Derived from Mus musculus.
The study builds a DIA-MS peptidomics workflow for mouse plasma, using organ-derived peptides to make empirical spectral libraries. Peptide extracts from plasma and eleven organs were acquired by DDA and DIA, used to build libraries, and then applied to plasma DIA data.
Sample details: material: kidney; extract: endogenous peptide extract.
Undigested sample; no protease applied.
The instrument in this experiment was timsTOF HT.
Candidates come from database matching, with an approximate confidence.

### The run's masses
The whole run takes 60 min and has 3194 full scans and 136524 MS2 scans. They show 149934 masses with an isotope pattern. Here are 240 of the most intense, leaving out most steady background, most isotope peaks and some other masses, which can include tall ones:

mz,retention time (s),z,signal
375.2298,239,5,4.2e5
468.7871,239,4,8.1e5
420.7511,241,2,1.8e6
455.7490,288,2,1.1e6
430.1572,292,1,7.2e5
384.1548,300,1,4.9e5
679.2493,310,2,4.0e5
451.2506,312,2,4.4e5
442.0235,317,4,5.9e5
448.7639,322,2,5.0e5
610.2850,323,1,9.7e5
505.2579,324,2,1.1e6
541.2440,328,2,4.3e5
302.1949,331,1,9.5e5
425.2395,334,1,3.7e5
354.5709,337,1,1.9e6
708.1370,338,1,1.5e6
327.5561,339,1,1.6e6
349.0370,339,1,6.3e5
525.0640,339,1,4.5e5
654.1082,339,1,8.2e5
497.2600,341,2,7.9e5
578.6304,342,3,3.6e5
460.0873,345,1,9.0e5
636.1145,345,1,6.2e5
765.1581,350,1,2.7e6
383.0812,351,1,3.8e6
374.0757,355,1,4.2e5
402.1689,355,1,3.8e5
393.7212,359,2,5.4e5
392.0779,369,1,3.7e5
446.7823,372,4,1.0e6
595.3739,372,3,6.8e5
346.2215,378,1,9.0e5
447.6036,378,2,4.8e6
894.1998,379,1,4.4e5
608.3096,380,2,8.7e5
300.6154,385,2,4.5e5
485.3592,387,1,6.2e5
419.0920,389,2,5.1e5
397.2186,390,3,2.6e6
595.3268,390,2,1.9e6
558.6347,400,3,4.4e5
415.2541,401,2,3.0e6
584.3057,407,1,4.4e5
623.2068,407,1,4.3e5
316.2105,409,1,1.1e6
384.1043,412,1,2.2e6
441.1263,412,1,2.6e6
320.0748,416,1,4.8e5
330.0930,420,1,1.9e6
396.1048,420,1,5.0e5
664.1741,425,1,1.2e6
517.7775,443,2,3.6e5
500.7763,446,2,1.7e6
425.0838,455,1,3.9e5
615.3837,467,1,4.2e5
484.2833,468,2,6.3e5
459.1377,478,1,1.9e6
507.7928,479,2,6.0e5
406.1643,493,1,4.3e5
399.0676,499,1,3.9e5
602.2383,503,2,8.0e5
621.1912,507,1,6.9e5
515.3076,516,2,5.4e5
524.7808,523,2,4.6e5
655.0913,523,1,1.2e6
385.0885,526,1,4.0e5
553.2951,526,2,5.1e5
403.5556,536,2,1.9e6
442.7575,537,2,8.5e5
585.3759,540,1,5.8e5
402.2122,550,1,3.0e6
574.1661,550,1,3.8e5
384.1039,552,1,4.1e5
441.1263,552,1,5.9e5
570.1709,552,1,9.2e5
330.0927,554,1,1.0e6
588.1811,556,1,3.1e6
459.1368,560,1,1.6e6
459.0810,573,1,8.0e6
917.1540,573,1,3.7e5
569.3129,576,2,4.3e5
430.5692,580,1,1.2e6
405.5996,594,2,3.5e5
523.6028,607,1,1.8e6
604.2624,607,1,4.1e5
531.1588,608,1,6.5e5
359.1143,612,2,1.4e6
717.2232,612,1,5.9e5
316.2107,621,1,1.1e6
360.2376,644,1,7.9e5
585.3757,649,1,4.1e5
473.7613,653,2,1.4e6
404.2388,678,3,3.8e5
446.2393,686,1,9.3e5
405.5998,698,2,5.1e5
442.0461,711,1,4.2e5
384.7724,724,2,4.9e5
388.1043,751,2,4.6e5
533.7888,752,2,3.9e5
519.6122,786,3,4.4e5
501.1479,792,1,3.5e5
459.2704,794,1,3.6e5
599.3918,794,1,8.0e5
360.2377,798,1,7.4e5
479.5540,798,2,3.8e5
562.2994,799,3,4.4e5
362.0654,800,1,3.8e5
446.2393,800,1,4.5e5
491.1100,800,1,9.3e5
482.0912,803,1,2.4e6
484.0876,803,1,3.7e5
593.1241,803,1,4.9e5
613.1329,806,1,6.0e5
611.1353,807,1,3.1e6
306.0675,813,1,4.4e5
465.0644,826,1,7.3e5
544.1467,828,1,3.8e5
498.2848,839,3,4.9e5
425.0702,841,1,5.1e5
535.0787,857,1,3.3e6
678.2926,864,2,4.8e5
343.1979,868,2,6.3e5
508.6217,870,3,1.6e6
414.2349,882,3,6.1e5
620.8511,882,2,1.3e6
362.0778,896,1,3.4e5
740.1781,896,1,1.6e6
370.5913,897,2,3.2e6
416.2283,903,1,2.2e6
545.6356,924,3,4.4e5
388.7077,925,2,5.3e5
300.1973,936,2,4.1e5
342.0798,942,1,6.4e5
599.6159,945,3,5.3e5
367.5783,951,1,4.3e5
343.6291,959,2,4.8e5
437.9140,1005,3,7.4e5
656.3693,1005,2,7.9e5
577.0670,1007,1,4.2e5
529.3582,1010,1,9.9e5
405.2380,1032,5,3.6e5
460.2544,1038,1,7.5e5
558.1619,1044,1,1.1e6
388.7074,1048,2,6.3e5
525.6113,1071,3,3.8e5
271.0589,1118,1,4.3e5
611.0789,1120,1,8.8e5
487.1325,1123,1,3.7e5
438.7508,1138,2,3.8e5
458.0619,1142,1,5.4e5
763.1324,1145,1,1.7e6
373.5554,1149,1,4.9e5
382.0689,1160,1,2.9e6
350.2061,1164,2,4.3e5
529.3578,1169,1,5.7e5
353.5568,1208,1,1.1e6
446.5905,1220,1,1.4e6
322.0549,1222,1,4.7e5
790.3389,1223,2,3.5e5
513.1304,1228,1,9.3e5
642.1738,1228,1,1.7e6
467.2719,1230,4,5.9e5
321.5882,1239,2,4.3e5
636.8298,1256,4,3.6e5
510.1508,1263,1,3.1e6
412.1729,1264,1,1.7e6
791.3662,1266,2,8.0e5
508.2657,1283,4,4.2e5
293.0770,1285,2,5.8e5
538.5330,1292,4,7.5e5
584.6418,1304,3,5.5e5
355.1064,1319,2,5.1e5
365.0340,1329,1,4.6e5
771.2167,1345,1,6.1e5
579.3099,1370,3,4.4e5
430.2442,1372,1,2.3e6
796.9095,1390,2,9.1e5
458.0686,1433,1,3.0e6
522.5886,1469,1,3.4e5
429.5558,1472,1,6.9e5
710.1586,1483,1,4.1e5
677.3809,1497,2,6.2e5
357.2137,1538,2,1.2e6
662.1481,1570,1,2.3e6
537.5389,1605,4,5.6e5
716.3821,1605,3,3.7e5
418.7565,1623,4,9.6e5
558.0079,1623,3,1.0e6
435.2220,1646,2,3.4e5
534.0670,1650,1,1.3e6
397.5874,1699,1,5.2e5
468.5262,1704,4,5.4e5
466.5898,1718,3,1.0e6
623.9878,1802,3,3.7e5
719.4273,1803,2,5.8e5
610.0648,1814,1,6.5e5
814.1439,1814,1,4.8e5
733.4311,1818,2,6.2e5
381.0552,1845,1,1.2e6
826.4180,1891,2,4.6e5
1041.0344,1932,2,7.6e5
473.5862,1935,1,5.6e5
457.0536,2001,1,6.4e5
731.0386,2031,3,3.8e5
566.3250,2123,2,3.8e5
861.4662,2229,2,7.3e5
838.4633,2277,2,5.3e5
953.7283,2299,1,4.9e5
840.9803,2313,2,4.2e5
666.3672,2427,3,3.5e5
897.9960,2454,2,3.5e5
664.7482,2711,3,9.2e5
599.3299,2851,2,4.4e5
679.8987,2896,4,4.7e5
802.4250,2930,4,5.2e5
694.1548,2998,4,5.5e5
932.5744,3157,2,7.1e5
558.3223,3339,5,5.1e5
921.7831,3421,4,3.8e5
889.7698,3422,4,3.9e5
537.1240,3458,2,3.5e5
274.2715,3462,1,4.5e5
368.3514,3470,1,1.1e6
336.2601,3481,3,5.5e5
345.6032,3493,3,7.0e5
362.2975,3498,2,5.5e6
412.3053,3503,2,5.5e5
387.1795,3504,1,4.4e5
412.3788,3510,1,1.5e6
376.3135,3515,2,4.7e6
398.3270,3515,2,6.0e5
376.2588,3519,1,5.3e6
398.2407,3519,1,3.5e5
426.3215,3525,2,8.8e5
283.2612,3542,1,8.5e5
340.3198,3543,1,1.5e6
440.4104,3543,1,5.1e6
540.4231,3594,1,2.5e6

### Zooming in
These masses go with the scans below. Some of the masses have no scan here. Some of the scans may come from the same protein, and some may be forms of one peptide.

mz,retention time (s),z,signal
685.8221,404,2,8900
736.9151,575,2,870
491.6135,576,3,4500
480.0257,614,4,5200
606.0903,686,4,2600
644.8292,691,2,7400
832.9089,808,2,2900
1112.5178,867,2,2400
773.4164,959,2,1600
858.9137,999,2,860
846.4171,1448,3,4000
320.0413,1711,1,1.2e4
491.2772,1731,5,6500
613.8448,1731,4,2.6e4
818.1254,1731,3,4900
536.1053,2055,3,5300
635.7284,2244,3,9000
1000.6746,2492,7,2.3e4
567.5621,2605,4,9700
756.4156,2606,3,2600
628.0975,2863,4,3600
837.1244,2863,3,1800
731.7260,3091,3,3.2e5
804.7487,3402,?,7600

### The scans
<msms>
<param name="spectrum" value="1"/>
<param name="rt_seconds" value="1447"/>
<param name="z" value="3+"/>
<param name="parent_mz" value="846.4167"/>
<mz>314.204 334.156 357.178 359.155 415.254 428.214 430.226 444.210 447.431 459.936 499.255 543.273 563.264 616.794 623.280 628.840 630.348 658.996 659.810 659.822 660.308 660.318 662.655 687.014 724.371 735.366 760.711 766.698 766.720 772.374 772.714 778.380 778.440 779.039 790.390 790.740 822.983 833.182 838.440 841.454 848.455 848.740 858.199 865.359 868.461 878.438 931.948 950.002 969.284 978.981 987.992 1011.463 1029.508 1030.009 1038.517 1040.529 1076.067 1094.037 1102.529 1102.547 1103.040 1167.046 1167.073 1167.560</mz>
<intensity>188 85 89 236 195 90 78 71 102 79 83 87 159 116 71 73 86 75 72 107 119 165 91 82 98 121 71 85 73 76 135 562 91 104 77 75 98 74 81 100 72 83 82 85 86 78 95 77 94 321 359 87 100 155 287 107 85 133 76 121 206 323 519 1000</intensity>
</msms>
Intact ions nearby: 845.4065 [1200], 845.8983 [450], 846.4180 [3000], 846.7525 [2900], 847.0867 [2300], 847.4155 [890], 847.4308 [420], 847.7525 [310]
Call: SLLTSQENSSTTSPARNSLTQEVS [90%]
Source protein: Complement component receptor 1-like protein (Cr1l, Q64735)
Identified fragments: 1167.073 b22 2+, 987.992 b19 2+, 978.981 b19-H2O 2+, 1038.517 b20 2+, 359.155 int. TQE, 1103.040 b21 2+ isotope, 415.254 b4, 314.204 b3, 563.264 y5, 1030.009 b20-NH3 2+, 1094.037 b21-NH3 2+, 1102.547 b21 2+, 1029.508 b20-H2O 2+, 357.178 int. QEV, 630.348 b6, 334.156 y3, 444.210 y4-H2O

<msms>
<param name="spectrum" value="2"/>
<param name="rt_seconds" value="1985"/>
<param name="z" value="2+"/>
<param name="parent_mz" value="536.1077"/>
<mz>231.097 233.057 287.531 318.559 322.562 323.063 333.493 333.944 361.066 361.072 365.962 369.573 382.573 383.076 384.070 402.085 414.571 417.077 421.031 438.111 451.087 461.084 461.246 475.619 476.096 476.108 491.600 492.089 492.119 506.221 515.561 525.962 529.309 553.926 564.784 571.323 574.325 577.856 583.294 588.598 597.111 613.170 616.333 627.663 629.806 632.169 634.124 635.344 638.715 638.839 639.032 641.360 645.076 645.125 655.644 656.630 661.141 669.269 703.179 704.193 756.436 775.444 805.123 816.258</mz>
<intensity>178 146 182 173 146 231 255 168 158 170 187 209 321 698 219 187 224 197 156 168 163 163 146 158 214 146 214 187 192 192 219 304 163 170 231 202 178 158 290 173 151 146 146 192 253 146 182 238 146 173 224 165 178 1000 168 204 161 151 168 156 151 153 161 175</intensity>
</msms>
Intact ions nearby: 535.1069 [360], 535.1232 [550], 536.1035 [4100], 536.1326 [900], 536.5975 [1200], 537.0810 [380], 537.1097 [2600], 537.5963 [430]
Call: not identified

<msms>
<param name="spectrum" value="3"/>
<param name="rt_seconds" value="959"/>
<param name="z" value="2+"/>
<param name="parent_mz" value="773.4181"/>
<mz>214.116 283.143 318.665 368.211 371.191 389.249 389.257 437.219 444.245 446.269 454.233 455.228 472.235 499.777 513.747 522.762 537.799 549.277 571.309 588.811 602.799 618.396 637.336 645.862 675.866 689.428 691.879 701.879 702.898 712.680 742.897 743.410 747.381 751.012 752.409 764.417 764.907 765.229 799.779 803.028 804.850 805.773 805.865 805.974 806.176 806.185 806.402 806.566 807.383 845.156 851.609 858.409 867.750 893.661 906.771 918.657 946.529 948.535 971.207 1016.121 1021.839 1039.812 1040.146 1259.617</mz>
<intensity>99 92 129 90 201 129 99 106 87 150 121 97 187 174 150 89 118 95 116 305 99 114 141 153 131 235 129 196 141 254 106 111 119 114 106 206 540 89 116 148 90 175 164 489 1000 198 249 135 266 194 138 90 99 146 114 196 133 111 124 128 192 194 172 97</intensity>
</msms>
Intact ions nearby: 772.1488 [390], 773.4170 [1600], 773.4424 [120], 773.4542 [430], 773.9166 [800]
Call: [+42.0106]-TLNTQQEAKTTLR [99%]
Source protein: GTP-binding protein REM 1 (Rem1, O35929)
Identified fragments: 764.907 p-NH3 2+, 689.428 y6, 764.417 p-H2O 2+, 371.191 b3, 701.879 y12 2+, 472.235 b4, 946.529 y8, 389.249 y3, 454.233 b4-H2O, 537.799 y9 2+, 618.396 y5, 444.245 a4

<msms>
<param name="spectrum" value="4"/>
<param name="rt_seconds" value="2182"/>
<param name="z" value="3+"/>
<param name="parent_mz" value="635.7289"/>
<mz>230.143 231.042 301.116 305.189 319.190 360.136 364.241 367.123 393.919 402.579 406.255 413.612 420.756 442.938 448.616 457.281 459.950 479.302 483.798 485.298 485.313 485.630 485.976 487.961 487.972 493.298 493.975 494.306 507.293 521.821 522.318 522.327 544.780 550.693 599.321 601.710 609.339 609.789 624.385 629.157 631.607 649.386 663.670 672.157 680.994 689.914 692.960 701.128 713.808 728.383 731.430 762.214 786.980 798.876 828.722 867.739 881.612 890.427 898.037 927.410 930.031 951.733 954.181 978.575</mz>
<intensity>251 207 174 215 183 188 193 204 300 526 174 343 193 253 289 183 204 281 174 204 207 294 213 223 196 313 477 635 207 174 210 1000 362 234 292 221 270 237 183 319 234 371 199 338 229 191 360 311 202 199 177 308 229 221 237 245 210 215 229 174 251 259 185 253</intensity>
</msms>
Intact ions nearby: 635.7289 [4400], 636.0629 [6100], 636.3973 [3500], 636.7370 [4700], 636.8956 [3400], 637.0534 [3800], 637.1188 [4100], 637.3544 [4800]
Call: unknown

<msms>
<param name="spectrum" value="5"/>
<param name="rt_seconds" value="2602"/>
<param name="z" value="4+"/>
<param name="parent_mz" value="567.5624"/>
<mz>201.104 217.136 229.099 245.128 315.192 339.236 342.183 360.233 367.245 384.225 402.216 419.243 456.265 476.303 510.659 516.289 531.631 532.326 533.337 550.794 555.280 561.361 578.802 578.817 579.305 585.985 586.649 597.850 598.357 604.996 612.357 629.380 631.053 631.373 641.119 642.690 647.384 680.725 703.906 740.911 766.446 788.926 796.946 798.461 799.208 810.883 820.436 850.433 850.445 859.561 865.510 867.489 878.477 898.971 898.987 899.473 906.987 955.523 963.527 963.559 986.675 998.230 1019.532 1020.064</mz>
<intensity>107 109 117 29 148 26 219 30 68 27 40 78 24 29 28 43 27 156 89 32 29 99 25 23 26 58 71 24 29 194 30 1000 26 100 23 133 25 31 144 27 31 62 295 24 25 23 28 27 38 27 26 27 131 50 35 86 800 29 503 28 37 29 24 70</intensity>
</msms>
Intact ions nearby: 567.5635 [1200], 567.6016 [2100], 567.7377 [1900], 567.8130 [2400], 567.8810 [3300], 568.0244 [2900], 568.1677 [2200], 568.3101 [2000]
Call: PMILGYWNVRGLTHPIRML [99%]
Source protein: Glutathione S-transferase Mu 1 (Gstm1, P10649)
Identified fragments: 629.380 y5, 906.987 y15 2+, 963.527 y16 2+, 796.946 y13 2+, 342.183 b3, 604.996 y15 3+, 532.326 y4, 315.192 y5 2+, 703.906 y12 2+, 642.690 y16 3+, 878.477 y14 2+, 229.099 b2, 201.104 a2, 419.243 y3, 1020.064 y17 2+, 367.245 int. PIR, 585.985 y14 3+, 402.216 y3-NH3, 850.445 y7-NH3, 766.446 y6, 612.357 y5-NH3, 963.559 y8-NH3, 867.489 y7, 531.631 y13 3+, 579.305 b15 3+

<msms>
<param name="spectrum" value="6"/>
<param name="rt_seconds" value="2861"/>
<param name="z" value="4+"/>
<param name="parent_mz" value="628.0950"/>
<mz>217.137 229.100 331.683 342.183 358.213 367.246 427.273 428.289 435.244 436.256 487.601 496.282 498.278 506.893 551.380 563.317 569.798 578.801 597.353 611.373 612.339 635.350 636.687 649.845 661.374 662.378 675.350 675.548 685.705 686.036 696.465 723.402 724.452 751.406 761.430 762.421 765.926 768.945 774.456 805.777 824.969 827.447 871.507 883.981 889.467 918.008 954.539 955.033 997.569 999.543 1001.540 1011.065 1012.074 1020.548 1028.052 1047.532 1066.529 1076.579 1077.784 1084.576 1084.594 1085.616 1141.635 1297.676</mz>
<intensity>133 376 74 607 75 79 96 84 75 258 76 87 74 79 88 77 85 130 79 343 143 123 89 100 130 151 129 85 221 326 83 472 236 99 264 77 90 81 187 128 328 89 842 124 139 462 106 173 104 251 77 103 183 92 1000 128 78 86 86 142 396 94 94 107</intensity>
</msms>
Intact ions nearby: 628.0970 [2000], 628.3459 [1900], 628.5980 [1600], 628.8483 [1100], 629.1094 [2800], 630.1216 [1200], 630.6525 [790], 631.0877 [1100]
Compared with scan 5, the neutral mass is about 242.13 Da heavier. The peaks in common include that scan's b2 and b3. Shifted by that mass, divided by the ion's charge: scan 5's y3 to 661.374 (y5 here), y4 to 774.456 (y6 here), y5 to 871.507 (y7 here), y5 2+ to 436.256 (y7 2+ here), y12 2+ to 824.969 (y14 2+ here).
Call: PMILGYWNVRGLTHPIRMLLE [99%]
Source protein: Glutathione S-transferase Mu 1 (Gstm1, P10649)
Identified fragments: 1028.052 y17 2+, 871.507 y7, 342.183 b3, 723.402 y18 3+, 918.008 y15 2+, 1084.594 y18 2+, 229.100 b2, 611.373 int. PIRML, 824.969 y14 2+, 686.036 y17 3+ isotope, 436.256 y7 2+, 999.543 y16 2+, 724.452 int. PIRMLL, 685.705 y17 3+, 774.456 y6, 612.339 y15 3+, 661.374 y5, 675.350 b6, 751.406 b13 2+, 367.246 int. PIR, 358.213 int. MIL

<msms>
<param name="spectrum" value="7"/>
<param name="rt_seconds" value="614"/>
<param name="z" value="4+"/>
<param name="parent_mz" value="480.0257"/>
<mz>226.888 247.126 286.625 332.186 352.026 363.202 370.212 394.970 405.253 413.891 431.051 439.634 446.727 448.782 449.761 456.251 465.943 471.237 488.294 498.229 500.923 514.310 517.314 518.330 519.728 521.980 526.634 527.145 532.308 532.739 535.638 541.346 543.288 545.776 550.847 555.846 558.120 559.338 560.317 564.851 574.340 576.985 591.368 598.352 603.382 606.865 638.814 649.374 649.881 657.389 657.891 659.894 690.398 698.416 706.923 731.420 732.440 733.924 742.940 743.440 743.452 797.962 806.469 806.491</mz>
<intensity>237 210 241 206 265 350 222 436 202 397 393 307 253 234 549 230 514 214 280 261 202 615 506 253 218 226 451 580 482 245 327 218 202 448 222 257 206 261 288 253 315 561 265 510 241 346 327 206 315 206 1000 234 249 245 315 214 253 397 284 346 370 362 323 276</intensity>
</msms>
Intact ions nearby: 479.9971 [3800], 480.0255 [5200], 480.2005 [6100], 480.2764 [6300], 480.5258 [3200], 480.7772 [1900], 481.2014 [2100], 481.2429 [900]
Call: TGFQAVTGKRAQLRAKAN [90%]
Source protein: Eukaryotic translation initiation factor 2 subunit 2 (Eif2s2, Q99L45)
Identified fragments: 514.310 y9 2+, 598.352 y11-NH3 2+, 733.924 y14-NH3 2+, 797.962 y15-NH3 2+, 606.865 y11 2+, 806.469 y15 2+, 706.923 y13 2+, 698.416 y13-NH3 2+, 657.389 y12 2+

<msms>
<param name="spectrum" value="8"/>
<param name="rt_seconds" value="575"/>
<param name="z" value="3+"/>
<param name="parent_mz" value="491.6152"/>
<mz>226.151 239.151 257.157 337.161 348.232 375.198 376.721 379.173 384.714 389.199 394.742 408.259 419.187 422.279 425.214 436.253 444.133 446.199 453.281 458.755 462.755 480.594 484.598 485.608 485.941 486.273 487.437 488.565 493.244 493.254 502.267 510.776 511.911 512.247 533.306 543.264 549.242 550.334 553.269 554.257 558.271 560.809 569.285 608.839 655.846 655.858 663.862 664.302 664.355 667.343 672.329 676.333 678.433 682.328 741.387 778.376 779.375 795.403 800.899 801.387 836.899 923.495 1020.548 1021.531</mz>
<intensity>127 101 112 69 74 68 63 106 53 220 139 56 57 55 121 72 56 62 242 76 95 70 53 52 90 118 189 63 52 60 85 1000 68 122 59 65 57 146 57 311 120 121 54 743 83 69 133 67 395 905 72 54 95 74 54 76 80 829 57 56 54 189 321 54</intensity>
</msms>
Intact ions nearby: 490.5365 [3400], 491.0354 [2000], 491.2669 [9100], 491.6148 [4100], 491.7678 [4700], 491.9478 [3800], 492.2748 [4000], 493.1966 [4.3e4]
Call: KQPVPKQIERYS [99%]
Source protein: [Pyruvate dehydrogenase (acetyl-transferring)] kinase isozyme 3, mitochondrial (Pdk3, Q922H2)
Identified fragments: 510.776 y8 2+, 667.343 y5, 795.403 y6, 608.839 y10 2+, 664.355 y11-NH3 2+, 1020.548 y8, 554.257 y4, 453.281 b4, 389.199 y6-H2O 2+, 923.495 y7, 550.334 b5, 394.742 b7-H2O 2+, 663.862 y11-H2O 2+, 425.214 y3, 486.273 p-NH3 3+ isotope, 257.157 b2, 239.151 b2-H2O, 678.433 b6, 485.941 p-NH3 3+, 502.267 y8-NH3 2+, 778.376 y6-NH3, 436.253 b4-NH3, 533.306 b5-NH3, 422.279 int. PVPK, 485.608 p-H2O 3+

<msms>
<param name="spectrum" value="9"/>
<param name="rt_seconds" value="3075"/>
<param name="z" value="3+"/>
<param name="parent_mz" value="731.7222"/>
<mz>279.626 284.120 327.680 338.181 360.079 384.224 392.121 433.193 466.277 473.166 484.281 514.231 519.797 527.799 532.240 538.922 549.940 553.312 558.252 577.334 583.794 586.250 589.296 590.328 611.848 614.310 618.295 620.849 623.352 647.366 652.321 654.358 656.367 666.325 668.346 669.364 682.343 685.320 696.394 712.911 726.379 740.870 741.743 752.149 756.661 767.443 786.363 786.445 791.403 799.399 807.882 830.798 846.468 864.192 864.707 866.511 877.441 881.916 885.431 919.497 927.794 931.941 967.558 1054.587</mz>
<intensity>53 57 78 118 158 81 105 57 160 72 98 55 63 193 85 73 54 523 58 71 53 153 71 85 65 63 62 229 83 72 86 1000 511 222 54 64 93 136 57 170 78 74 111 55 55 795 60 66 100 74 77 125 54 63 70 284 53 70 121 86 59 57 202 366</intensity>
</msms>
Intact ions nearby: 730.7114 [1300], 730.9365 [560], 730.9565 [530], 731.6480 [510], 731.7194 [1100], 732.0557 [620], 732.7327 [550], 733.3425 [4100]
Call: KAYKYIVTCAVVQRSPYGF [90%]
Source protein: Dynein light chain Tctex-type 3 (Dynlt3, P56387)
Identified fragments: 654.358 b5, 767.443 b6, 866.511 b7, 967.558 b8, 484.281 b8 2+, 384.224 b6 2+, 327.680 b5 2+

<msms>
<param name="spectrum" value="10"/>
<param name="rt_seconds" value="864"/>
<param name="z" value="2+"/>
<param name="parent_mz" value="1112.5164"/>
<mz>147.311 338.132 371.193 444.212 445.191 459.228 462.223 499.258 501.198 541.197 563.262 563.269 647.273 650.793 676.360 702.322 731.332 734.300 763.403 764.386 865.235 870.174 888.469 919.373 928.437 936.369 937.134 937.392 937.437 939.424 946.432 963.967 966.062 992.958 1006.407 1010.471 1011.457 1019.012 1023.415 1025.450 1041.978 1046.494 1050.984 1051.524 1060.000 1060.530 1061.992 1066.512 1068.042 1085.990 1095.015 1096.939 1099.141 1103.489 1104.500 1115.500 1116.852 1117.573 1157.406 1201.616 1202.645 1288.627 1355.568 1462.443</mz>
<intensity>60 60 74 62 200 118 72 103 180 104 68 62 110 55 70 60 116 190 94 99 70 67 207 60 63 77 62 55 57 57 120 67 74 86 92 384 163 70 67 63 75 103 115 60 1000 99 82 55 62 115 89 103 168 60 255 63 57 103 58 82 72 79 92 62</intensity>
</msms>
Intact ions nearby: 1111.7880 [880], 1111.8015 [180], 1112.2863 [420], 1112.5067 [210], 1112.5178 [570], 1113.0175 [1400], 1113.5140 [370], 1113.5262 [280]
Call: TSQENSSTTSPARNSLTQEVS [99%]
Source protein: Complement component receptor 1-like protein (Cr1l, Q64735)
Identified fragments: 1060.000 b20 2+, 1010.471 b19 2+, 445.191 y4-NH3, 734.300 b7, 731.332 b14 2+, 1050.984 b20-H2O 2+, 647.273 b6, 1006.407 b10-NH3, 1061.992 y20 2+, 1201.616 y11, 1288.627 y12, 462.223 y4, 676.360 y6, 1023.415 b10, 444.212 y4-H2O, 563.269 y5, 919.373 b9-NH3, 937.437 b18-NH3 2+

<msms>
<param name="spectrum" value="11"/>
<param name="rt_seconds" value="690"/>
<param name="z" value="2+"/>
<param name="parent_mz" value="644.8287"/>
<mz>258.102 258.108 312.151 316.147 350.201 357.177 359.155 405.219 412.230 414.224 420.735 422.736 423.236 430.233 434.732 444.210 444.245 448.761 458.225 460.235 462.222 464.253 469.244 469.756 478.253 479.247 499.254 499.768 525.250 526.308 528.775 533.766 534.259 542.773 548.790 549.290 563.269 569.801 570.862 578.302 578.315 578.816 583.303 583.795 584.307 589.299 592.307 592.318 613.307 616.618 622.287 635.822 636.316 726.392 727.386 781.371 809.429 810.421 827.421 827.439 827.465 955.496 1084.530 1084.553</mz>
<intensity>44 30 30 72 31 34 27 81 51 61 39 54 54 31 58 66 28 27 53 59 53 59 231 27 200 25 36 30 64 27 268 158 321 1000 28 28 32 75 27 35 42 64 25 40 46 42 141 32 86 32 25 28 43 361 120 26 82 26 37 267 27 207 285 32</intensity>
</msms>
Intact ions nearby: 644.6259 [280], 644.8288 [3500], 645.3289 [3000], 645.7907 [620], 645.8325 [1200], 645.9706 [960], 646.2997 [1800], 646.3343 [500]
Against scan 10, the neutral mass is about 935.38 Da lighter. The peaks in common include that scan's y4 and y5. Shifted by that mass, divided by the ion's charge: that scan's b19 2+ to 542.773 (b10 2+ here), b20 2+ to 592.307 (b11 2+ here).
Call: SPARNSLTQEVS [99%]
Source protein: Complement component receptor 1-like protein (Cr1l, Q64735)
Identified fragments: 542.773 b10 2+, 726.392 b7, 534.259 b10-NH3 2+, 1084.530 b10, 827.439 b8, 469.244 b9-H2O 2+, 955.496 b9, 478.253 b9 2+, 533.766 b10-H2O 2+, 592.307 b11 2+, 613.307 b6, 809.429 b8-H2O, 405.219 b8-H2O 2+, 316.147 y3-H2O, 444.210 y4-H2O, 414.224 b8 2+, 462.222 y4, 458.225 int. TQEV, 412.230 b4, 636.316 p-NH3 2+, 583.795 b11-NH3 2+, 357.177 int. QEV, 563.269 y5, 430.233 int. SLTQ, 258.108 int. QE, 635.822 p-H2O 2+, 359.155 int. TQE, 810.421 b8-NH3, 583.303 b11-H2O 2+

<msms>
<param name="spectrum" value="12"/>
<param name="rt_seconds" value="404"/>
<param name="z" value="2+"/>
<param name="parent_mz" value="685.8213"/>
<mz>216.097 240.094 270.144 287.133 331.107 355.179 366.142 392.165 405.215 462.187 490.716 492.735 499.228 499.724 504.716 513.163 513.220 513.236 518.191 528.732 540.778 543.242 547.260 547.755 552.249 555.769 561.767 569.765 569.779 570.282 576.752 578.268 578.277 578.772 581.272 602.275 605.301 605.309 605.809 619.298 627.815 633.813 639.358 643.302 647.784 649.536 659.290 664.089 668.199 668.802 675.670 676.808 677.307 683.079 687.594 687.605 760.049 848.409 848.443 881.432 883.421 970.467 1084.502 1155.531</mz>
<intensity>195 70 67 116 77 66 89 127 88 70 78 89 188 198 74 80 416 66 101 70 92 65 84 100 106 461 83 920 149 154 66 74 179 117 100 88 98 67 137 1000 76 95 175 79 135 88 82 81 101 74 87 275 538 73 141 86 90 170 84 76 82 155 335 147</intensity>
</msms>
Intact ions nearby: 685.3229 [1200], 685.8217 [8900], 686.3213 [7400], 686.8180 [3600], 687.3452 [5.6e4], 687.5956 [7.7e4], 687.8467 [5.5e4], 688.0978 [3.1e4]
Call: SQANSEDRHLVD [99%]
Source protein: Cyclin-dependent kinase inhibitor 1B (Cdkn1b, P46414)
Identified fragments: 619.298 b11 2+, 569.765 b10 2+, 677.307 p-NH3 2+, 513.220 b9 2+, 1084.502 y9, 676.808 p-H2O 2+, 216.097 b2, 578.277 y10 2+, 639.358 y5, 970.467 y8, 1155.531 y10, 287.133 b3, 883.421 y7, 504.716 b9-NH3 2+

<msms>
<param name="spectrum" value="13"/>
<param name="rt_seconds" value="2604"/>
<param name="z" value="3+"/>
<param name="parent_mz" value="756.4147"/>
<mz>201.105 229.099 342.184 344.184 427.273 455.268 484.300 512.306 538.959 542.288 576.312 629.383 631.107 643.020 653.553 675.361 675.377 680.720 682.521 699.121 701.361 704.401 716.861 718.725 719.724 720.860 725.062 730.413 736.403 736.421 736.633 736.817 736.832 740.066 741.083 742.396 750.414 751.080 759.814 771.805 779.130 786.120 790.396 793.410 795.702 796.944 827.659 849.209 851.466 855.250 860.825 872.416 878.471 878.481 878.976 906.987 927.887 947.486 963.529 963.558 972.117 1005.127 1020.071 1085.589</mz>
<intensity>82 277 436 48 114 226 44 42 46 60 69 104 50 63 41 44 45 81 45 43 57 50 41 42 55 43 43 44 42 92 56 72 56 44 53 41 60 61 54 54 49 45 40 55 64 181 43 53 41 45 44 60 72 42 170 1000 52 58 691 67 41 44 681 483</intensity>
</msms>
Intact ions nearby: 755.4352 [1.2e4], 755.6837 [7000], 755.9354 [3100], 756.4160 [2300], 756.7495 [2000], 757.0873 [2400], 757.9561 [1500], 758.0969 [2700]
The same neutral mass as scan 5, at another charge and at about the same time. Recurring here: that scan's b2, b3, y5, y13 2+, y14 2+, y15 2+, y16 2+ and y17 2+.
Call: PMILGYWNVRGLTHPIRML [90%]
Source protein: Glutathione S-transferase Mu 1 (Gstm1, P10649)
Identified fragments: 906.987 y15 2+, 963.529 y16 2+, 1020.071 y17 2+, 1085.589 y18 2+, 342.184 b3, 229.099 b2, 455.268 b4, 796.944 y13 2+, 427.273 a4, 629.383 y5, 201.105 a2, 750.414 p-H2O 3+, 675.361 b6, 878.481 y14 2+, 742.396 b13-H2O 2+

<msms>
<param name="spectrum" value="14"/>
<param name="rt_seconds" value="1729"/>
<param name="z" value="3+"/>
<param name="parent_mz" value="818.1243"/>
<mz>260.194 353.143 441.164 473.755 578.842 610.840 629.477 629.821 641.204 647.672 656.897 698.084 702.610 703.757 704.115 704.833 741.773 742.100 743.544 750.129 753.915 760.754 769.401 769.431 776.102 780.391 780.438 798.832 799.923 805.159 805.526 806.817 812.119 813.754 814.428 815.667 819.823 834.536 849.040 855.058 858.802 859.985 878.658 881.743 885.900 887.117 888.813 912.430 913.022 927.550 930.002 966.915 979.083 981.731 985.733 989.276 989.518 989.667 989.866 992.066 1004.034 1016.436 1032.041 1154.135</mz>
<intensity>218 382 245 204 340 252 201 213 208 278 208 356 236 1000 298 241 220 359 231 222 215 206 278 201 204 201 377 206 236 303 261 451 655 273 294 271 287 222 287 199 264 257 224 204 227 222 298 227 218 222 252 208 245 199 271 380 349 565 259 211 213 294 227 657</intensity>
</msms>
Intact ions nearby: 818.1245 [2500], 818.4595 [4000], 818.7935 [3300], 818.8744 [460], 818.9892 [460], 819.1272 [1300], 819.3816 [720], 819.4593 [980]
Call: [+42.0106]-ADDPSAADRNVEIWKIKKLIK [60%]
Source protein: Eukaryotic peptide chain release factor subunit 1 (Etf1, Q8BWY3), if the peptide is right
Identified fragments: 703.757 y18 3+, 812.119 p-H2O 3+, 780.438 y20 3+, 742.100 y19 3+, 441.164 b4, 1032.041 b18-NH3 2+, 834.536 y13 2+, 260.194 y2, 629.477 y5

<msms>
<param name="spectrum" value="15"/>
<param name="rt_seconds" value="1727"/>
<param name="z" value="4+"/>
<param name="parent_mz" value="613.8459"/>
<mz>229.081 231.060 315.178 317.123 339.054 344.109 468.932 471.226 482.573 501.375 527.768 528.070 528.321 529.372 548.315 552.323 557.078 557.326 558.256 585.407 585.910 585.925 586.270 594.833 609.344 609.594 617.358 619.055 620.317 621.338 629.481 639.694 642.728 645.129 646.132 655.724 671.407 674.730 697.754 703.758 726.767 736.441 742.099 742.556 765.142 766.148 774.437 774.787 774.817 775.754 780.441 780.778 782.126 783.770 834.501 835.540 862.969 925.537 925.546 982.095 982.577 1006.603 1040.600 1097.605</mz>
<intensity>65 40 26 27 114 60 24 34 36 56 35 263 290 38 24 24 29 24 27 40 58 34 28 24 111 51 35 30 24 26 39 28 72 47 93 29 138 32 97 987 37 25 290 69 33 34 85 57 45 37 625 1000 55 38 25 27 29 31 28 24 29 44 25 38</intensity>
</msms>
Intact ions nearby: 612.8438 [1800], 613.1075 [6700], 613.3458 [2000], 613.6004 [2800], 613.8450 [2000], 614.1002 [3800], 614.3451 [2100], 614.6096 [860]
Call: [+42.0106]-ADDPSAADRNVEIWKIKKLIK [90%]
Source protein: Eukaryotic peptide chain release factor subunit 1 (Etf1, Q8BWY3)
Identified fragments: 780.778 y20 3+ isotope, 703.758 y18 3+, 780.441 y20 3+, 528.321 y18 4+ isotope, 742.099 y19 3+, 528.070 y18 4+, 671.407 y17 3+, 609.344 p-H2O 4+, 742.556 y6, 229.081 b2, 344.109 b3, 585.910 y9 2+ isotope, 501.375 y4, 609.594 p-NH3 4+, 1006.603 y17 2+, 231.060 int. DD, 585.407 y9 2+

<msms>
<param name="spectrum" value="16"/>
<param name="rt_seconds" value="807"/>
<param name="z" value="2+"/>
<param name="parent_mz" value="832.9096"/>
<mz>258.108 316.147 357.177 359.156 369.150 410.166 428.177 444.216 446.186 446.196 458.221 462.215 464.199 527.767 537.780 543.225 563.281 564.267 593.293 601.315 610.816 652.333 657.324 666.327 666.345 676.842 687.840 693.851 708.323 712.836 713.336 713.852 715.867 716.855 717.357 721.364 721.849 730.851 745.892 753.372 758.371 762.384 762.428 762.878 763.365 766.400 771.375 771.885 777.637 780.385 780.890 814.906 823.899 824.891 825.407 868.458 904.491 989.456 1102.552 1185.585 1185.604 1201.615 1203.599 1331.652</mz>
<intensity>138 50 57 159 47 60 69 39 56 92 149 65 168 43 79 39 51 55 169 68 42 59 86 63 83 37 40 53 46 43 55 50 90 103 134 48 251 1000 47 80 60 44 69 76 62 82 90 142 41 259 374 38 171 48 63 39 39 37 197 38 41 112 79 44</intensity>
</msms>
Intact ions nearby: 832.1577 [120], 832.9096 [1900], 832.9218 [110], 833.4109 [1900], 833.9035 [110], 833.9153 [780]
Relative to scan 11, this peptide measures about 376.16 Da heavier. The peaks in common include that scan's y4. Shifted by that mass, divided by the ion's charge: that scan's b6 to 989.456 (b10 here), b7 to 1102.552 (b11 here), b8 to 1203.599 (b12 here), b9 to 1331.652 (b13 here), b9 2+ to 666.327 (b13 2+ here).
Call: SSTTSPARNSLTQEVS [90%]
Source protein: Complement component receptor 1-like protein (Cr1l, Q64735)
Identified fragments: 730.851 b14 2+, 780.890 y15-NH3 2+, 780.385 b15 2+, 721.849 b14-H2O 2+, 1102.552 b11, 823.899 p-H2O 2+, 593.293 b12-H2O 2+, 464.199 b5, 359.156 b4-H2O, 458.221 int. TQEV, 771.885 b15-NH3 2+, 258.108 b3-H2O, 1201.615 y11, 771.375 b8-NH3, 657.324 b13-H2O 2+, 1203.599 b12, 601.315 y11 2+, 462.215 y4, 666.327 b13 2+, 357.177 int. QEV, 446.186 b5-H2O, 316.147 y3-H2O, 1331.652 b13, 444.216 y4-H2O, 1185.585 b12-H2O, 989.456 b10

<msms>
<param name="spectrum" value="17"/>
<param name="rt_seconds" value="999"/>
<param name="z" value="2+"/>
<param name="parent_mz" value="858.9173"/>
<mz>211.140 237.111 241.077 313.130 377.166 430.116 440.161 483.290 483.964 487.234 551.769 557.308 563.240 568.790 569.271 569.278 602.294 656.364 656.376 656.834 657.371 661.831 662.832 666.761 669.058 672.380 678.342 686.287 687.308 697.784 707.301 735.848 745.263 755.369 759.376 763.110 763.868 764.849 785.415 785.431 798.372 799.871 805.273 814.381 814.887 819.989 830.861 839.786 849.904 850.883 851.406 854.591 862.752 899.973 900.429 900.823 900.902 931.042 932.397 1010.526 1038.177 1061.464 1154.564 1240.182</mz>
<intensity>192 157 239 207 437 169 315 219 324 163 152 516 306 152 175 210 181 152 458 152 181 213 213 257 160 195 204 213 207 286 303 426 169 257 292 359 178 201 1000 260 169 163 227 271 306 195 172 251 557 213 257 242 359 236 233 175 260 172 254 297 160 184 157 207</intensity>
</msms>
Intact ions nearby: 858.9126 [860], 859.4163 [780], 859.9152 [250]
Call: KVSNGAVEPQGSWEGTA [99%]
Source protein: Protein GPR107 (Gpr107, Q8BUV8)
Identified fragments: 785.415 b8, 849.904 p-H2O 2+, 557.308 b6, 656.376 b7, 377.166 y4, 563.240 y5, 814.887 b16 2+ isotope, 707.301 y7, 1010.526 b10, 814.381 b16 2+, 932.397 y9, 661.831 b13-H2O 2+, 569.278 b12-NH3 2+, 1061.464 y10, 763.868 b15 2+, 1154.564 b12, 568.790 b12-H2O 2+

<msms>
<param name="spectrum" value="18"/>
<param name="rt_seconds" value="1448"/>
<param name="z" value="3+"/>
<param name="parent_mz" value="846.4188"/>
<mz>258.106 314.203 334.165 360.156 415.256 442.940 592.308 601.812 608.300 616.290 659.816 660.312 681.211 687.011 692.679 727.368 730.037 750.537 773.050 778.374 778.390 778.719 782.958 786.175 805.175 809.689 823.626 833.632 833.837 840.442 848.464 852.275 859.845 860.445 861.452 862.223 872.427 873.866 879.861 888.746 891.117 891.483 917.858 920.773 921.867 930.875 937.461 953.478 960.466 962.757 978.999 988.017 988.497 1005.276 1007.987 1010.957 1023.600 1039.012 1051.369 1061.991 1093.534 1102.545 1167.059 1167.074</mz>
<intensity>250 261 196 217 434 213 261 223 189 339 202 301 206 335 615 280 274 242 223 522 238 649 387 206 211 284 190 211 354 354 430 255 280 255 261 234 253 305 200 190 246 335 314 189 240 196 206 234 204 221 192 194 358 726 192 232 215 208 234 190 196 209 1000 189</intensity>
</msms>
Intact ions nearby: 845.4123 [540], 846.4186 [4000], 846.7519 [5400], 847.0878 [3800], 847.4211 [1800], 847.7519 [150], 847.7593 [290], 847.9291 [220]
The same precursor as scan 1 and at about the same time. Shared peaks include scan 1's b3, b4, b21 2+, b22 2+ and y3.
Call: SLLTSQENSSTTSPARNSLTQEVS [60%]
Source protein: Complement component receptor 1-like protein (Cr1l, Q64735), if the peptide is right
Identified fragments: 1167.059 b22 2+, 415.256 b4, 314.203 b3, 592.308 y11-H2O 2+, 1102.545 b21 2+, 960.466 b9, 334.165 y3, 1093.534 b21-H2O 2+, 978.999 b19-H2O 2+, 1061.991 y20 2+

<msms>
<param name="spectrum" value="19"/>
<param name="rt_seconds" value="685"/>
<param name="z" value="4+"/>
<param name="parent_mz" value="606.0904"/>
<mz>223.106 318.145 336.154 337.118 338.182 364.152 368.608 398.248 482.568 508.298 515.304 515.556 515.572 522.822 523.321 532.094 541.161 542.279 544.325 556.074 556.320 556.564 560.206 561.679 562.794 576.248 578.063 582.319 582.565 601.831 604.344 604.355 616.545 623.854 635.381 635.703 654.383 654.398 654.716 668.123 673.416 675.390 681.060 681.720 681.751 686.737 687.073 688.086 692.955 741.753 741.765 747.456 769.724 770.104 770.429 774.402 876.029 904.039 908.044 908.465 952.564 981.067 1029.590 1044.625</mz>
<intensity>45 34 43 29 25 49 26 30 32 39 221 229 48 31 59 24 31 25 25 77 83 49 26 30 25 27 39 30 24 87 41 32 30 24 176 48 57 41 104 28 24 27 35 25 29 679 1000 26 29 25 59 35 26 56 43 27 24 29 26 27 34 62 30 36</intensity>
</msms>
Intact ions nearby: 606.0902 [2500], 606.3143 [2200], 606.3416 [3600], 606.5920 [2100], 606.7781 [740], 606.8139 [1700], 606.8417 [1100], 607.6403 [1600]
Call: [+42.0106]-ASYPGPGKSKAKYPFKKRAGLQ [90%]
Source protein: AMP deaminase 2 (Ampd2, Q9DBT5)
Identified fragments: 687.073 y19 3+ isotope, 686.737 y19 3+, 515.556 y19 4+ isotope, 515.304 y19 4+, 635.381 y17 3+, 654.716 y18 3+ isotope, 601.831 p-NH3 4+, 556.320 y20 4+ isotope, 556.074 y20 4+, 981.067 y18 2+, 654.383 y18 3+, 770.104 y21 3+, 364.152 b3, 336.154 a3, 1044.625 y9, 318.145 int. YPG, 952.564 y17 2+, 604.355 y10 2+, 522.822 y9 2+, 1029.590 y19 2+, 398.248 int. RAGL, 904.039 y16 2+, 544.325 y5

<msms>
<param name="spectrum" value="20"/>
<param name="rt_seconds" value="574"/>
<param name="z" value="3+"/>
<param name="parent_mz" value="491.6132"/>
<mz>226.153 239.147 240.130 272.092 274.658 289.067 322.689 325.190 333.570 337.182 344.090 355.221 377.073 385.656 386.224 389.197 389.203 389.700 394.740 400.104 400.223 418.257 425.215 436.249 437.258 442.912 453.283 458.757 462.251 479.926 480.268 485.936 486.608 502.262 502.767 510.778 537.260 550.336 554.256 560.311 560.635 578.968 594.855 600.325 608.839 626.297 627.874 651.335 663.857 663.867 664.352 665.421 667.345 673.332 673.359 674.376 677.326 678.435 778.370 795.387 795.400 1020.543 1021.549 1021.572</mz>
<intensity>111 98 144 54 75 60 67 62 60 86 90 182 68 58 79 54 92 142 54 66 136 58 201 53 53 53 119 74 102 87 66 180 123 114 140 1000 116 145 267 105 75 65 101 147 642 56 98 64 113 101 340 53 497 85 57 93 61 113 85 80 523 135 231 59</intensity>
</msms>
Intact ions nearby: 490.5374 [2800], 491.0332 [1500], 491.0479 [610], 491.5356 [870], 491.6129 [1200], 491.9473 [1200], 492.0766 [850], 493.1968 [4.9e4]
The same precursor as scan 8 and at about the same time. Shared peaks include scan 8's b6, y3, y4, y5, y6, y8, y8 2+ and y10 2+.
Call: KQPVPKQIERYS [99%]
Source protein: [Pyruvate dehydrogenase (acetyl-transferring)] kinase isozyme 3, mitochondrial (Pdk3, Q922H2)
Identified fragments: 510.778 y8 2+, 608.839 y10 2+, 795.400 y6, 667.345 y5, 664.352 y11-NH3 2+, 554.256 y4, 425.215 y3, 485.936 p-NH3 3+, 600.325 y10-NH3 2+, 550.336 b5, 502.767 y8-NH3 2+ isotope, 1020.543 y8, 453.283 b4, 502.262 y8-NH3 2+, 663.857 y11-H2O 2+, 678.435 b6, 226.153 int. PK, 560.311 y9 2+, 462.251 y7 2+, 239.147 b2-H2O, 778.370 y6-NH3, 325.190 int. QPV, 389.197 y6-H2O 2+, 394.740 b7-H2O 2+

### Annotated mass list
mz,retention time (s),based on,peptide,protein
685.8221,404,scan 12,SQANSEDRHLVD,Cdkn1b
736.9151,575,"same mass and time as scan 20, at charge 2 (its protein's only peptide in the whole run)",KQPVPKQIERYS,Pdk3 (rests on one peptide)
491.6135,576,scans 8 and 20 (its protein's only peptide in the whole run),KQPVPKQIERYS,Pdk3 (rests on one peptide)
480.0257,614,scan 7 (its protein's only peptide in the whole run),TGFQAVTGKRAQLRAKAN,Eif2s2 (rests on one peptide)
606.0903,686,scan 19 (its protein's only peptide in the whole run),[+42.0106]-ASYPGPGKSKAKYPFKKRAGLQ,Ampd2 (rests on one peptide)
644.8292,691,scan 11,SPARNSLTQEVS,Cr1l
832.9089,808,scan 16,SSTTSPARNSLTQEVS,Cr1l
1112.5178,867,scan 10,TSQENSSTTSPARNSLTQEVS,Cr1l
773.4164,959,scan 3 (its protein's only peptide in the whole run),[+42.0106]-TLNTQQEAKTTLR,Rem1 (rests on one peptide)
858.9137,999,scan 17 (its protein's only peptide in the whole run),KVSNGAVEPQGSWEGTA,Gpr107 (rests on one peptide)
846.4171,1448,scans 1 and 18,SLLTSQENSSTTSPARNSLTQEVS,Cr1l
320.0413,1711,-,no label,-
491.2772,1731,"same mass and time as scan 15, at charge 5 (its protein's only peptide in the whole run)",[+42.0106]-ADDPSAADRNVEIWKIKKLIK,Etf1 (rests on one peptide)
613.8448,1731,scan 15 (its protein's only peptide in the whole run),[+42.0106]-ADDPSAADRNVEIWKIKKLIK,Etf1 (rests on one peptide)
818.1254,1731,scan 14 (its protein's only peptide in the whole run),[+42.0106]-ADDPSAADRNVEIWKIKKLIK (uncertain),"Etf1, if the peptide is right (rests on one peptide)"
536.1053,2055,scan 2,no label,-
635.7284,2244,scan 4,no label,-
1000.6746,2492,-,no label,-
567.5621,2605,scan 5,PMILGYWNVRGLTHPIRML,Gstm1
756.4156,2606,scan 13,PMILGYWNVRGLTHPIRML,Gstm1
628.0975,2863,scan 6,PMILGYWNVRGLTHPIRMLLE,Gstm1
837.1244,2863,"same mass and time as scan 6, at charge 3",PMILGYWNVRGLTHPIRMLLE,Gstm1
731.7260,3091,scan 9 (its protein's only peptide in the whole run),KAYKYIVTCAVVQRSPYGF,Dynlt3 (rests on one peptide)
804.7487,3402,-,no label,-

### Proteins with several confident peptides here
- Scans 1, 10, 11 and 16: 4 peptides of Complement component receptor 1-like protein (Cr1l, Q64735). These scans cover residues 460-483 of its 483 residues. Scan 18 may belong here too.
- Scans 5, 6 and 13: 2 peptides of Glutathione S-transferase Mu 1 (Gstm1, P10649). These scans cover residues 2-22 of its 218 residues.